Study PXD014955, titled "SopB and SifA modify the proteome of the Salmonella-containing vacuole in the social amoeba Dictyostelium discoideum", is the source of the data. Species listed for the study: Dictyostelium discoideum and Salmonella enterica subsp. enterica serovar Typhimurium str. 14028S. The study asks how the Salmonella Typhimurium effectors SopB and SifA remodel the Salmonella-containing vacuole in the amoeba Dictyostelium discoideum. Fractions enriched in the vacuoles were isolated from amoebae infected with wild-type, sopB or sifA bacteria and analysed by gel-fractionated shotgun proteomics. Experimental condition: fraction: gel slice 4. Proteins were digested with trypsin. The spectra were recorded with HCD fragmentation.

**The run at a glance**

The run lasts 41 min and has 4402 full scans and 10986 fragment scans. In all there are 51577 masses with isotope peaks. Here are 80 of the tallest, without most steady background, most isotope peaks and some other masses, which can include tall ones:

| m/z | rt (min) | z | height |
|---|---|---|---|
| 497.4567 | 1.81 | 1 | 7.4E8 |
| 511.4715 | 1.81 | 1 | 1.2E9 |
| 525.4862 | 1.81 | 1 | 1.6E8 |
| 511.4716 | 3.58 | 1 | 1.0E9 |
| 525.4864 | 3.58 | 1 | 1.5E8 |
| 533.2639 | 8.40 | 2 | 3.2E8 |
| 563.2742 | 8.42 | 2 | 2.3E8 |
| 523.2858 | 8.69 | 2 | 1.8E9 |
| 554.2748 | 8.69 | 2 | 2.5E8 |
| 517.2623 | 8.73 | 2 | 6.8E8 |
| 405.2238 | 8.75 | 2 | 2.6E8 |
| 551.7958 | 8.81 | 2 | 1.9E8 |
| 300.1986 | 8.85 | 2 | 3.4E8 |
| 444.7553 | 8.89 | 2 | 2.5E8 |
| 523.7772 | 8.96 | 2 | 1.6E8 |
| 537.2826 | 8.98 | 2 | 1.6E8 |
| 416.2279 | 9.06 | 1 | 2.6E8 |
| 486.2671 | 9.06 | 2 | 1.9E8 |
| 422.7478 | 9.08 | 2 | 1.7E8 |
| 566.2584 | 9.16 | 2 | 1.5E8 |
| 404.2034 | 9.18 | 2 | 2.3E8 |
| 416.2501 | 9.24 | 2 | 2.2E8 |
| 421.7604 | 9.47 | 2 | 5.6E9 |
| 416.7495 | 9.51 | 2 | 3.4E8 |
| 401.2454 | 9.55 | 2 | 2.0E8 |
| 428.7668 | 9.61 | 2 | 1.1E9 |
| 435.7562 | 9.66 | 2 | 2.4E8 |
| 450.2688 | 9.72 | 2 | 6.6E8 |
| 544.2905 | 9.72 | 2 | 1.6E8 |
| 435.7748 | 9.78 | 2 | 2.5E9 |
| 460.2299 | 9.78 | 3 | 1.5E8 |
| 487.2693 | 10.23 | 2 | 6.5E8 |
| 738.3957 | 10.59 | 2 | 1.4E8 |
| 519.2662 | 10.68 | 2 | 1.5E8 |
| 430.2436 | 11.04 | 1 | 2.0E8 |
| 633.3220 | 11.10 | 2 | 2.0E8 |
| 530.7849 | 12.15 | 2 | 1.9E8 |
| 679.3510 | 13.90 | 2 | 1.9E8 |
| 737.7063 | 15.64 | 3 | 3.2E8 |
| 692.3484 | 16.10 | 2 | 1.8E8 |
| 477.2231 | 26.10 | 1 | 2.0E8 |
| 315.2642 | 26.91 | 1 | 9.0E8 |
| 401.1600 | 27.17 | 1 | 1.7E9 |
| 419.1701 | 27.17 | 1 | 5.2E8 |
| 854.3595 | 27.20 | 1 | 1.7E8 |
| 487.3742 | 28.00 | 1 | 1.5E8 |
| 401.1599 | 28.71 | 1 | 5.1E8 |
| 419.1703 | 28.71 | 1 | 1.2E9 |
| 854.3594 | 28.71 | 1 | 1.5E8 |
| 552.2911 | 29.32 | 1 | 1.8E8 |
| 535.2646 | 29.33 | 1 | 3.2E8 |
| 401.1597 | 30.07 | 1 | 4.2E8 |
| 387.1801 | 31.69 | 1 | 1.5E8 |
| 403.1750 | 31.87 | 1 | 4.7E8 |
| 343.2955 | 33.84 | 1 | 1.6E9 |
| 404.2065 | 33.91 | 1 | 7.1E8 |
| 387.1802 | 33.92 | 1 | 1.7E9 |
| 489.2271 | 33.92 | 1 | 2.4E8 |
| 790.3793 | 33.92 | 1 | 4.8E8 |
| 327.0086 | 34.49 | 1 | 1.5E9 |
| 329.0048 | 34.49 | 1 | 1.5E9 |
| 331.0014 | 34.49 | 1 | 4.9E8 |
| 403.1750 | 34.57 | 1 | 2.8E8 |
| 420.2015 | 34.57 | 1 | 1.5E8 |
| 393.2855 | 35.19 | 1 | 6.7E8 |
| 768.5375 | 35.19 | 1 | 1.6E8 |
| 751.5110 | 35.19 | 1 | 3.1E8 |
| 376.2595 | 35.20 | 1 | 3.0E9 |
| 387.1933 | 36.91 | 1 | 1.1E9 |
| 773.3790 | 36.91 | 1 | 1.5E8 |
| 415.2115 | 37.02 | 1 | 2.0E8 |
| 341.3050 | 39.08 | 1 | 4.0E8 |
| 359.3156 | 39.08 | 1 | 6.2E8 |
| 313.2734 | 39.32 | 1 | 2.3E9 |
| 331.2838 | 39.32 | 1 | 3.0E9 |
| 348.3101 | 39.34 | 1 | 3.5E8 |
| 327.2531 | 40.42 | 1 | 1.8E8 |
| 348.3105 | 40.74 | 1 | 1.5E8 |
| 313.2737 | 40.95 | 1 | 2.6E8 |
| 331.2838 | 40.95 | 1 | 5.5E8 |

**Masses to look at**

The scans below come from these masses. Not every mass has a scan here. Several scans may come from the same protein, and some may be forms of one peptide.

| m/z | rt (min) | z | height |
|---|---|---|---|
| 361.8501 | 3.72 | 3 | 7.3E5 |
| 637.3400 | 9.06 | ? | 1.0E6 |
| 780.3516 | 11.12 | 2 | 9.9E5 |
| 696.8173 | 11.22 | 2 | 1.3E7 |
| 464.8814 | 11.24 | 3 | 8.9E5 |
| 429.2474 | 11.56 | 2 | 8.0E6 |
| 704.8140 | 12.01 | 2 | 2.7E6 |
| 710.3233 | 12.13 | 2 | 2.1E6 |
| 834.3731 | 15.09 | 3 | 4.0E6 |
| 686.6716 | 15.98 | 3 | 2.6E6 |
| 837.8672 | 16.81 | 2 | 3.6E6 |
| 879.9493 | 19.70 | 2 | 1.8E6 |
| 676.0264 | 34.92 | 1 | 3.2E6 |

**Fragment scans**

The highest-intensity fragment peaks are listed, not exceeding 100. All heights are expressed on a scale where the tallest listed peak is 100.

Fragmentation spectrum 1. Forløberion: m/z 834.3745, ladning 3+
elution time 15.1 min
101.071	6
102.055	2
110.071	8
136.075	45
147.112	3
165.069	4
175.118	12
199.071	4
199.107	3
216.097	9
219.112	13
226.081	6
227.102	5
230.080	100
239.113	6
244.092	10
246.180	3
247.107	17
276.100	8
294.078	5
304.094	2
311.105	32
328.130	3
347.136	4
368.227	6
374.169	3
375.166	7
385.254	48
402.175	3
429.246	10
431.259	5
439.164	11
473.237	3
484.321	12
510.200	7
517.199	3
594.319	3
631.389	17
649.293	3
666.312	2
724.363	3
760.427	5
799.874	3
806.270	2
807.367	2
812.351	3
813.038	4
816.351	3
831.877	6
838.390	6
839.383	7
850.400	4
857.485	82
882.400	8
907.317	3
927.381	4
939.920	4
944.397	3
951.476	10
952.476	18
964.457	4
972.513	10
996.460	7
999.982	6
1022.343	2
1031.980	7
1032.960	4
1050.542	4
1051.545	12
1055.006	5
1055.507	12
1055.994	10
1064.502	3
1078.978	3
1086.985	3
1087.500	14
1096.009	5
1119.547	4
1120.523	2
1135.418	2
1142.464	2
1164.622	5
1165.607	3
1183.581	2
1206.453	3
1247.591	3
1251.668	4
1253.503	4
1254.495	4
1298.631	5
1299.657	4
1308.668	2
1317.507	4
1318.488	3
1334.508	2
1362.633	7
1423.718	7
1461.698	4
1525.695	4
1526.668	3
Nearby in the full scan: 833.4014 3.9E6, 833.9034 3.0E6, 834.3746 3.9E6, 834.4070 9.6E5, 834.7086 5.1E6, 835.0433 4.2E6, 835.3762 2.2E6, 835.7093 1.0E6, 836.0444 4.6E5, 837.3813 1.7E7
Explained peaks: immonium Q = 101.071 | immonium E = 102.055 | immonium H = 110.071 | immonium Y = 136.075 | y1 = 175.118 | internal PE-CO = 199.107 | internal DQ-CO = 216.097 | internal PE = 227.102 | internal TH = 239.113 | internal DQ = 244.092 | b2-CH4SO = 247.107 | internal M[Oxidation]Q = 276.100 | b2 = 311.105 | internal M[Oxidation]QA = 347.136 | y3-NH3 = 368.227 | internal PEF = 374.169 | b3-CH4SO = 375.166 | y3 = 385.254 | internal THY = 402.175 | y7++ = 429.246 | b3 = 439.164 | internal PEFV = 473.237 | y4 = 484.321 | b4 = 510.200 | internal DTHY = 517.199 | y5 = 631.389 | y6 = 760.427 | precursor-CH4SO+++ = 813.038 | y13++ = 831.877 | y14-CH4SO++ = 850.400 | y7 = 857.485 | y14++ = 882.400 | y15++ = 939.920 | y16-CH4SO++ = 964.457 | y8 = 972.513 | y16++ = 996.460 | y17-CH4SO++ = 999.982 | y17++ = 1031.980 | y18-NH3++ = 1087.500 | y18++ = 1096.009 | y9 = 1119.547 | y10 = 1247.591 | b10 = 1254.495 | y11-CH4SO = 1298.631 | y11 = 1362.633 | y12-CH4SO = 1461.698 | y12 = 1525.695
Matches:
1. YM[Oxidation]QALDTHYDQM[Oxidation]DPEFVPLR	0.99
Source protein: V-type proton ATPase catalytic subunit A (vatA, P54647)

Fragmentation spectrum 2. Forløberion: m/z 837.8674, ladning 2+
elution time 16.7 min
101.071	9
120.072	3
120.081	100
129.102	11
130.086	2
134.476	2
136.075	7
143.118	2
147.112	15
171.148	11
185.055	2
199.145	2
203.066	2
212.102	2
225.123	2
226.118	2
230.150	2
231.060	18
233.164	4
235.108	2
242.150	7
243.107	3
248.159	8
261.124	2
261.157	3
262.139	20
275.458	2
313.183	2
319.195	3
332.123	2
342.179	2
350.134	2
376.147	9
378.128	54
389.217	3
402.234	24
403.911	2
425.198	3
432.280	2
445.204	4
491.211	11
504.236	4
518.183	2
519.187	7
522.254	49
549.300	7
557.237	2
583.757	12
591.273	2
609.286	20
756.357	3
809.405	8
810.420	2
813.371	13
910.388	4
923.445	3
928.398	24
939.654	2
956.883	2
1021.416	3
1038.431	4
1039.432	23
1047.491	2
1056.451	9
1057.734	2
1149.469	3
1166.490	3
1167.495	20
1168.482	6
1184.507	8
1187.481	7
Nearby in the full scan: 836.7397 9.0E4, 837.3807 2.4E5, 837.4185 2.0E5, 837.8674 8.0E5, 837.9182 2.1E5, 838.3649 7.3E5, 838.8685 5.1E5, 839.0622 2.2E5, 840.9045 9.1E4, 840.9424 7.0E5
Explained peaks: immonium Q = 101.071 | immonium F = 120.081 | y1-H2O = 129.102 | y1-NH3 = 130.086 | immonium Y = 136.075 | y1 = 147.112 | a2 = 203.066 | b2 = 231.060 | internal FL-CO = 233.164 | internal FS = 235.108 | internal LQ = 242.150 | internal PY = 261.124 | internal FL = 261.157 | y2 = 262.139 | a3 = 350.134 | internal PYD = 376.147 | b3 = 378.128 | internal FLQ = 389.217 | y3 = 425.198 | b4 = 491.211 | y4-H2O = 504.236 | y4 = 522.254 | y10-H2O++ = 583.757 | y5-H2O = 591.273 | y5 = 609.286 | y6 = 756.357 | y7 = 813.371 | y8-H2O = 910.388 | y8 = 928.398 | y9-NH3 = 1039.432 | y9 = 1056.451 | y10-H2O = 1166.490 | y10-NH3 = 1167.495 | y10 = 1184.507
Matches:
1. DDFLQQN[Deamidated]GFSPYDK	0.99
Source protein: V-type proton ATPase catalytic subunit A (vatA, P54647)

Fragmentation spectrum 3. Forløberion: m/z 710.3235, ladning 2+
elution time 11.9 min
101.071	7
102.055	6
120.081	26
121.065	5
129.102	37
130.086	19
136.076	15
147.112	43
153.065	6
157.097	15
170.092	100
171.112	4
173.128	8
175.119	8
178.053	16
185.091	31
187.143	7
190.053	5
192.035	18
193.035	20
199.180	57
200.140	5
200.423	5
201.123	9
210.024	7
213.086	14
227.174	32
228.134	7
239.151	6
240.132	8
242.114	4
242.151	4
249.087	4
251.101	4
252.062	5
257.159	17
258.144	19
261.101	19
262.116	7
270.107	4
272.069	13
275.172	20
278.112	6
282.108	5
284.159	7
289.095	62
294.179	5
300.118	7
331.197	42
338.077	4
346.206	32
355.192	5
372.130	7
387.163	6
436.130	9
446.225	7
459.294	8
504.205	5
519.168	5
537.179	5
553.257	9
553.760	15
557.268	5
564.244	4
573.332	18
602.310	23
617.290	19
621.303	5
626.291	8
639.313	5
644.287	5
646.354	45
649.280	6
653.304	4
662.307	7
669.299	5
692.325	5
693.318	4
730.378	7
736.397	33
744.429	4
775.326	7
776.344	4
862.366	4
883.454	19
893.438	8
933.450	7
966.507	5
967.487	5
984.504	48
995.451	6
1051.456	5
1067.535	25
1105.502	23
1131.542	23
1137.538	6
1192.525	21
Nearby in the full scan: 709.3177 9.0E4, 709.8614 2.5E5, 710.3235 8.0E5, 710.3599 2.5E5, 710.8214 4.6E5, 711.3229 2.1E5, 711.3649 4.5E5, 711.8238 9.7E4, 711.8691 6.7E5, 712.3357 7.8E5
Explained peaks: immonium Q = 101.071 | immonium F = 120.081 | y1-H2O = 129.102 | y1-NH3 = 130.086 | immonium Y = 136.076 | y1 = 147.112 | y2-H2O = 257.159 | y2-NH3 = 258.144 | a2 = 261.101 | b2-NH3 = 272.069 | y2 = 275.172 | b2 = 289.095 | y3 = 346.206 | b3-CH4SO = 372.130 | b3 = 436.130 | y4 = 459.294 | b4-H2O = 519.168 | b4 = 537.179 | y9-H2O++ = 557.268 | y5 = 573.332 | y6 = 736.397 | y7 = 883.454 | y8-H2O = 966.507 | y8-NH3 = 967.487 | y8 = 984.504 | y9 = 1131.542
Matches:
1. [Carbamyl]-NMM[Oxidation]TFYNLAQK	0.55
Source protein: V-type proton ATPase catalytic subunit A (vatA, P54647), if the peptide is right

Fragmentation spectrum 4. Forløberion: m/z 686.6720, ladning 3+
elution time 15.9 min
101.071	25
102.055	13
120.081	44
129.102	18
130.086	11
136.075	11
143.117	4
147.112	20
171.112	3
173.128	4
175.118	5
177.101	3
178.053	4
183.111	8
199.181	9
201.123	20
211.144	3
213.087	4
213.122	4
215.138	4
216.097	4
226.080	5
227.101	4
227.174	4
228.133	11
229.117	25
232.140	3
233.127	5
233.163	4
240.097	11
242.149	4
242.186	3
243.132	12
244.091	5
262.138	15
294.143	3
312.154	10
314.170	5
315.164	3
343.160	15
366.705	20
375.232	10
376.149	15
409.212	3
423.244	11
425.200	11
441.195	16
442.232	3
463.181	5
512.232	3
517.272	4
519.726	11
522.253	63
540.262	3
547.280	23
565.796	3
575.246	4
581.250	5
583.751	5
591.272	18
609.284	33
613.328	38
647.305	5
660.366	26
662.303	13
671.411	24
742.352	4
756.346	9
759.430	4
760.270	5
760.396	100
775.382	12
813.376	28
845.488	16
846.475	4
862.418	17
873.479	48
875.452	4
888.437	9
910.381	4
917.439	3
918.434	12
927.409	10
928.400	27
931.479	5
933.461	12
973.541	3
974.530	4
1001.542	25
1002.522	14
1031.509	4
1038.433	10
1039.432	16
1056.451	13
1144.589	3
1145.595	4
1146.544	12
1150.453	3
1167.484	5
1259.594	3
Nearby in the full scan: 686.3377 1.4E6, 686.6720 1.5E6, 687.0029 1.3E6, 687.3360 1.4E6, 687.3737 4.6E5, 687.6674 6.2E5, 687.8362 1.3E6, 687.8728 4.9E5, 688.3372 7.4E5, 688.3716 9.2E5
Explained peaks: immonium Q = 101.071 | immonium F = 120.081 | y1-H2O = 129.102 | y1-NH3 = 130.086 | immonium Y = 136.075 | y1 = 147.112 | a2 = 199.181 | internal QN[Deamidated]-CO = 216.097 | b2 = 227.174 | internal LQ = 242.149 | internal QN[Deamidated] = 244.091 | y2 = 262.138 | internal PYD = 376.149 | y3 = 425.200 | internal SPYD = 463.181 | internal FLQQ = 517.272 | y9-H2O++ = 519.726 | y4 = 522.253 | y10-H2O++ = 583.751 | y5-H2O = 591.272 | y5 = 609.284 | b5 = 613.328 | y6 = 756.346 | b6 = 760.396 | y7 = 813.376 | a7 = 845.488 | b7 = 873.479 | y8-H2O = 910.381 | y8 = 928.400 | a8 = 973.541 | b8 = 1001.542 | y9-NH3 = 1039.432 | y9 = 1056.451 | y10-NH3 = 1167.484
Matches:
1. IIRDDFLQQN[Deamidated]GFSPYDK isolated at M+1	0.85
Source protein: V-type proton ATPase catalytic subunit A (vatA, P54647)

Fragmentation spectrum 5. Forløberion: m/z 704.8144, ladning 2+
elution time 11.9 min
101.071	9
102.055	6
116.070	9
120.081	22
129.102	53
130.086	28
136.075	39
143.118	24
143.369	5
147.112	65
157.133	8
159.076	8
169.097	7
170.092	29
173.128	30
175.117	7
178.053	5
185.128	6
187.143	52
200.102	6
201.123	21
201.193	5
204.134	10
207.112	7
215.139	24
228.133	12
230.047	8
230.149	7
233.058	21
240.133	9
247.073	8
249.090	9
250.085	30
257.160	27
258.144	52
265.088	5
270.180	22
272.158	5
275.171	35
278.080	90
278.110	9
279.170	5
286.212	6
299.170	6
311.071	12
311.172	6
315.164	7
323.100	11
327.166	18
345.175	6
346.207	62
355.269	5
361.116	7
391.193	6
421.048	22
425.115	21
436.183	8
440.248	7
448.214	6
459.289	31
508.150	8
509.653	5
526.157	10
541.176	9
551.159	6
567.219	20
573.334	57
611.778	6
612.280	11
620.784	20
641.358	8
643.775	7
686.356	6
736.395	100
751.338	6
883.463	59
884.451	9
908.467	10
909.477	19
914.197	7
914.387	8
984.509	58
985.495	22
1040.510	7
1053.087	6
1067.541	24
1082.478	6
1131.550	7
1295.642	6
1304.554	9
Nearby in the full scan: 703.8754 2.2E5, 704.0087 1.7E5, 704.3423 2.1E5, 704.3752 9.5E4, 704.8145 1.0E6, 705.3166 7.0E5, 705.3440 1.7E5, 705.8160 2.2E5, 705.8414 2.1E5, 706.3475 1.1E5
Explained peaks: immonium Q = 101.071 | immonium F = 120.081 | y1-H2O = 129.102 | y1-NH3 = 130.086 | immonium Y = 136.075 | y1 = 147.112 | internal LA-CO = 157.133 | internal LA = 185.128 | internal AQ = 200.102 | internal NL = 228.133 | internal M[Oxidation]T = 249.090 | a2 = 250.085 | y2-H2O = 257.160 | y2-NH3 = 258.144 | y2 = 275.171 | b2 = 278.080 | internal YN = 278.110 | internal NLA = 299.170 | internal M[Dioxidation]M[Oxidation] = 311.071 | y3 = 346.207 | b3-CH4SO = 361.116 | internal YNL = 391.193 | b3 = 425.115 | y4 = 459.289 | b4-H2O = 508.150 | b4 = 526.157 | y5 = 573.334 | y6 = 736.395 | y7 = 883.463 | y8 = 984.509 | y9-CH4SO = 1067.541 | y9 = 1131.550
Matches:
1. NM[Dioxidation]M[Oxidation]TFYNLAQK	0.80
Source protein: V-type proton ATPase catalytic subunit A (vatA, P54647), if the peptide is right

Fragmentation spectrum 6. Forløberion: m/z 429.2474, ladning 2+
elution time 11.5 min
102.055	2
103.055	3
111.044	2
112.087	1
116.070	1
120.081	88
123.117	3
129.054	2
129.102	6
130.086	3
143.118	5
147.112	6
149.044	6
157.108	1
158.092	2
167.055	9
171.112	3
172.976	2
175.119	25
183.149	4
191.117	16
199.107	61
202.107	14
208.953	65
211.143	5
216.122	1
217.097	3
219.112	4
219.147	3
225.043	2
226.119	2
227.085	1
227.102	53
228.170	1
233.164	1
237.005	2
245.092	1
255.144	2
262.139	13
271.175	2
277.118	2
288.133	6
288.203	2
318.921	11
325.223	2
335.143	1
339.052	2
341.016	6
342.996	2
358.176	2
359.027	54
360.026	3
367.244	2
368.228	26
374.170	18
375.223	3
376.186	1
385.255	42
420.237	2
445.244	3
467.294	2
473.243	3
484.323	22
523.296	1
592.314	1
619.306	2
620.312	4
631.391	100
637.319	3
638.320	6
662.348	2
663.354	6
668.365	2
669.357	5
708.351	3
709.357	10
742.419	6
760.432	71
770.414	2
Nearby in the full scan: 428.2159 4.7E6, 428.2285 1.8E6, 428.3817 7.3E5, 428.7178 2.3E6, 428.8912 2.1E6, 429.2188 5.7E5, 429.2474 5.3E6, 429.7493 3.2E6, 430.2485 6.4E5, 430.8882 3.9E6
Against scan 1, the neutral mass is about 1643.62 Da lighter. Shared peaks include that scan's y1, y3, y4, y5 and y6.
Explained peaks: immonium E = 102.055 | immonium R-NH3 = 112.087 | immonium F = 120.081 | y1-H2O = 157.108 | y1-NH3 = 158.092 | y1 = 175.119 | internal PL-CO = 183.149 | a2 = 199.107 | internal PL = 211.143 | b2 = 227.102 | y2-NH3 = 271.175 | internal EF = 277.118 | y2 = 288.203 | internal EFV-H2O = 358.176 | y3-H2O = 367.244 | y3-NH3 = 368.228 | b3 = 374.170 | internal EFV = 376.186 | y3 = 385.255 | precursor-H2O++ = 420.237 | a4 = 445.244 | y4-NH3 = 467.294 | b4 = 473.243 | y4 = 484.323 | y5 = 631.391 | y6-H2O = 742.419 | y6 = 760.432
Matches:
1. PEFVPLR	0.99
Source protein: V-type proton ATPase catalytic subunit A (vatA, P54647)

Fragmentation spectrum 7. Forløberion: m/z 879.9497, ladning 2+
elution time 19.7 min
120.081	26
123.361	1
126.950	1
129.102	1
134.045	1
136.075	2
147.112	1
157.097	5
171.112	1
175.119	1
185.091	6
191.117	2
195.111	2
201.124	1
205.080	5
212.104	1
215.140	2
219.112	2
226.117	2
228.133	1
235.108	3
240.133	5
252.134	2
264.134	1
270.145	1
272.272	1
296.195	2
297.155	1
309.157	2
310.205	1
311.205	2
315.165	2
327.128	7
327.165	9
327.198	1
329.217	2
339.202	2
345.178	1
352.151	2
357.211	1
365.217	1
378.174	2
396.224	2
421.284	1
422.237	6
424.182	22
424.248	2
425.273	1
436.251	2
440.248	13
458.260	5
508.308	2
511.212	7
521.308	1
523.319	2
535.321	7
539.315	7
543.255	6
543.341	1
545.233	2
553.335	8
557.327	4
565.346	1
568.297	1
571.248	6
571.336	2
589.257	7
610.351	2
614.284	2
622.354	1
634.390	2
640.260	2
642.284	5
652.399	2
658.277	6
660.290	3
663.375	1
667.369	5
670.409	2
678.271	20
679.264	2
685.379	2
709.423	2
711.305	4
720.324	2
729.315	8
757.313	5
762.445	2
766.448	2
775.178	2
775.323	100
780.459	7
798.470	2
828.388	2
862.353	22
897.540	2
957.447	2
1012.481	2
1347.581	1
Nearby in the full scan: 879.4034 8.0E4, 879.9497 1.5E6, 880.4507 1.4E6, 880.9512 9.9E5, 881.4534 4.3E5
Explained peaks: immonium F = 120.081 | internal VG-CO = 129.102 | y1 = 134.045 | internal VG = 157.097 | b2 = 171.112 | internal SP = 185.091 | internal FA-CO = 191.117 | internal PP = 195.111 | internal VT = 201.124 | y2 = 205.080 | internal PGG = 212.104 | internal TI = 215.140 | internal FA = 219.112 | internal VGA = 228.133 | b3-H2O = 240.133 | internal PPG = 252.134 | internal PPGG = 309.157 | internal GAVS = 315.165 | internal PGGD = 327.128 | a4 = 329.217 | b4-H2O = 339.202 | internal GSVT = 345.178 | y3 = 352.151 | b4 = 357.211 | internal PPGGD = 424.182 | b5-H2O = 440.248 | b5 = 458.260 | internal PGGDFA = 545.233 | b6-H2O = 553.335 | internal PPGGDF = 571.248 | b6 = 571.336 | b7-H2O = 652.399 | b7 = 670.409 | y7 = 678.271 | b8-H2O = 709.423 | y8-H2O = 757.313 | y8 = 775.323 | b9-H2O = 780.459 | b9 = 798.470 | y9 = 862.353 | b10 = 897.540
Matches:
1. IGSVTIVGAVSPPGGDFAD	0.99
Source protein: V-type proton ATPase catalytic subunit A (vatA, P54647)

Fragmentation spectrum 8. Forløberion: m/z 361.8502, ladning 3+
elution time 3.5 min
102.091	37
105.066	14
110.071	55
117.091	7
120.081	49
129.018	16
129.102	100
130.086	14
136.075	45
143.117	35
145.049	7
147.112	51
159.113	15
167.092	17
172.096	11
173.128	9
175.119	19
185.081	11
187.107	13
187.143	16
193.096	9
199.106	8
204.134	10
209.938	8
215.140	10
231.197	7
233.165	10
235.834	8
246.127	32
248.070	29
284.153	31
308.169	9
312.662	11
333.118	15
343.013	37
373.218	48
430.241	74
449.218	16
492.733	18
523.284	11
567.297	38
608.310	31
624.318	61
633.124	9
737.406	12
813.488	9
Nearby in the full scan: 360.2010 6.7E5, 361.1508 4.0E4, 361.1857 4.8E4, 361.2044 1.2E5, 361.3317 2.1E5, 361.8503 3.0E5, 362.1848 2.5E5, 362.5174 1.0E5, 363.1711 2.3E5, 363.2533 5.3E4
Explained peaks: immonium H = 110.071 | a2 = 159.113 | y1 = 175.119 | b2 = 187.107 | y4++ = 284.153 | y5++ = 312.662 | y3 = 373.218 | y7++ = 449.218 | y8++ = 492.733 | y4 = 567.297 | y5 = 624.318 | y6 = 737.406
Matches:
1. VSC[Carbamidomethyl]IGH[Carbamidomethyl]PTR	0.70
Source protein: V-type proton ATPase catalytic subunit A (vatA, P54647), if the peptide is right

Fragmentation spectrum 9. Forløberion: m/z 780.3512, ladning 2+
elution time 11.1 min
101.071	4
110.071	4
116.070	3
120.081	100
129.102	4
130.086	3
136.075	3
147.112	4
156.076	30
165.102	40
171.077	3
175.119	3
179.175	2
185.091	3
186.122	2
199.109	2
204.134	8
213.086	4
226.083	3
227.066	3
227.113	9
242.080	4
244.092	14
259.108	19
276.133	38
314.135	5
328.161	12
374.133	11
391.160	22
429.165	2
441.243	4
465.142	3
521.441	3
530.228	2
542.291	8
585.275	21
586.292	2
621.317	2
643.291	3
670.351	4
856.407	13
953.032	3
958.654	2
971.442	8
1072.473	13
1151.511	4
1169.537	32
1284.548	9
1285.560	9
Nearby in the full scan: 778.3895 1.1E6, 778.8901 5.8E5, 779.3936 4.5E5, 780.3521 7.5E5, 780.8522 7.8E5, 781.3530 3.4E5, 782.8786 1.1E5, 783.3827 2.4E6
Explained peaks: immonium Q = 101.071 | immonium H = 110.071 | immonium F = 120.081 | y1 = 156.076 | internal DP-CO = 185.091 | internal PT = 199.109 | internal DP = 213.086 | y2 = 227.113 | internal QD = 244.092 | b2-NH3 = 259.108 | b2 = 276.133 | internal DPT = 314.135 | y3 = 328.161 | b3-NH3 = 374.133 | b3 = 391.160 | y4 = 441.243 | y5 = 542.291 | y11++ = 585.275 | y6 = 670.351 | y8 = 856.407 | y9 = 971.442 | y11 = 1169.537
Matches:
1. FQDPTDGEQTLTAH	0.99
Source protein: V-type proton ATPase catalytic subunit A (vatA, P54647)

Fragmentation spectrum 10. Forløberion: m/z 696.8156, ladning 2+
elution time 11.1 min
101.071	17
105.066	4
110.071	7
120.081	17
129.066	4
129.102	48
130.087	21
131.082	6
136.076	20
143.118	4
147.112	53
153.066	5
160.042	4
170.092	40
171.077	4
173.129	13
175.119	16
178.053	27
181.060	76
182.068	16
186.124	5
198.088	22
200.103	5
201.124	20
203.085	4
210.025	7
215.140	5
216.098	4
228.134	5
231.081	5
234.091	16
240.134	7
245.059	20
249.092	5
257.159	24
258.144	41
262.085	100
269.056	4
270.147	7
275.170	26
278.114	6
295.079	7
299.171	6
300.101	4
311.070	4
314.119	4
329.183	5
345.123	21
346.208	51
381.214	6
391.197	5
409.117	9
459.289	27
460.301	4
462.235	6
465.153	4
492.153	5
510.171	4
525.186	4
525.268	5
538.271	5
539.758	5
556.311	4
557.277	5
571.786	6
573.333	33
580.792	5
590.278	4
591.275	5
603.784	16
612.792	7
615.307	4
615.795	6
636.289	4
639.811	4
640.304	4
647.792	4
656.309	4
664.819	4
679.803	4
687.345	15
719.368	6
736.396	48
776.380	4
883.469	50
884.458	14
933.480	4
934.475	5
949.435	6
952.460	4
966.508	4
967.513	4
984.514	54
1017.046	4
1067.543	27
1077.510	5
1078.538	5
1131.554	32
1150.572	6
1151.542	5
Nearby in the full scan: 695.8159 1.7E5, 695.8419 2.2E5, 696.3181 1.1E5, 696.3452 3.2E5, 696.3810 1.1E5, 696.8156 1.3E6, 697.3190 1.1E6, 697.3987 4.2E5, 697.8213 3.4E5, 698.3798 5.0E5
Explained peaks: immonium Q = 101.071 | immonium F = 120.081 | y1-H2O = 129.102 | y1-NH3 = 130.087 | immonium Y = 136.076 | y1 = 147.112 | b2-CH4SO = 198.088 | internal AQ = 200.103 | internal NL = 228.134 | internal M[Oxidation]T-H2O = 231.081 | a2 = 234.091 | b2-NH3 = 245.059 | internal M[Oxidation]T = 249.092 | y2-H2O = 257.159 | y2-NH3 = 258.144 | b2 = 262.085 | y2 = 275.170 | internal YN = 278.114 | internal M[Oxidation]M[Oxidation] = 295.079 | internal NLA = 299.171 | y3-NH3 = 329.183 | b3-CH4SO = 345.123 | y3 = 346.208 | internal YNL = 391.197 | b3 = 409.117 | y4 = 459.289 | internal YNLA = 462.235 | b4-H2O = 492.153 | b4 = 510.171 | y5-NH3 = 556.311 | y9-H2O++ = 557.277 | y5 = 573.333 | precursor-CH4SO++ = 664.819 | y6-NH3 = 719.368 | y6 = 736.396 | y7 = 883.469 | y8-H2O = 966.508 | y8-H2O isotope = 967.513 | y8 = 984.514 | y9-CH4SO = 1067.543 | y9 = 1131.554
Matches:
1. NM[Oxidation]M[Oxidation]TFYNLAQK	0.99
Source protein: V-type proton ATPase catalytic subunit A (vatA, P54647)

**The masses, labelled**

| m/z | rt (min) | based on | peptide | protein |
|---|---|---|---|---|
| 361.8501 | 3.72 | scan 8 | VSC[Carbamidomethyl]IGH[Carbamidomethyl]PTR (uncertain) | vatA, if the peptide is right |
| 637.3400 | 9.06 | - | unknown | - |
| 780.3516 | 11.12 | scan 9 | FQDPTDGEQTLTAH | vatA |
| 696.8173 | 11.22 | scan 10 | NM[Oxidation]M[Oxidation]TFYNLAQK | vatA |
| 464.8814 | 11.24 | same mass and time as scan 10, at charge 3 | NM[Oxidation]M[Oxidation]TFYNLAQK | vatA |
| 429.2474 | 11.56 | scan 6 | PEFVPLR | vatA |
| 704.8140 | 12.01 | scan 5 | NM[Dioxidation]M[Oxidation]TFYNLAQK (uncertain) | vatA, if the peptide is right |
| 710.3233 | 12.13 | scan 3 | [Carbamyl]-NMM[Oxidation]TFYNLAQK (uncertain) | vatA, if the peptide is right |
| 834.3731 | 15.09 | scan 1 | YM[Oxidation]QALDTHYDQM[Oxidation]DPEFVPLR | vatA |
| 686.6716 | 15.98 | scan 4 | IIRDDFLQQN[Deamidated]GFSPYDK isolated at M+1 | vatA |
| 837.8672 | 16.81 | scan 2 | DDFLQQN[Deamidated]GFSPYDK | vatA |
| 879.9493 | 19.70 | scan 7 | IGSVTIVGAVSPPGGDFAD | vatA |
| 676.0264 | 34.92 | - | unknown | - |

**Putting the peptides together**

- Scans 1, 2, 4, 6, 7, 9 and 10: 7 peptides of V-type proton ATPase catalytic subunit A (vatA, P54647). These scans cover residues 402-420, 458-477, 515-531, 544-554 and 586-599 of its 618 residues. Scans 3, 5 and 8 may belong here too.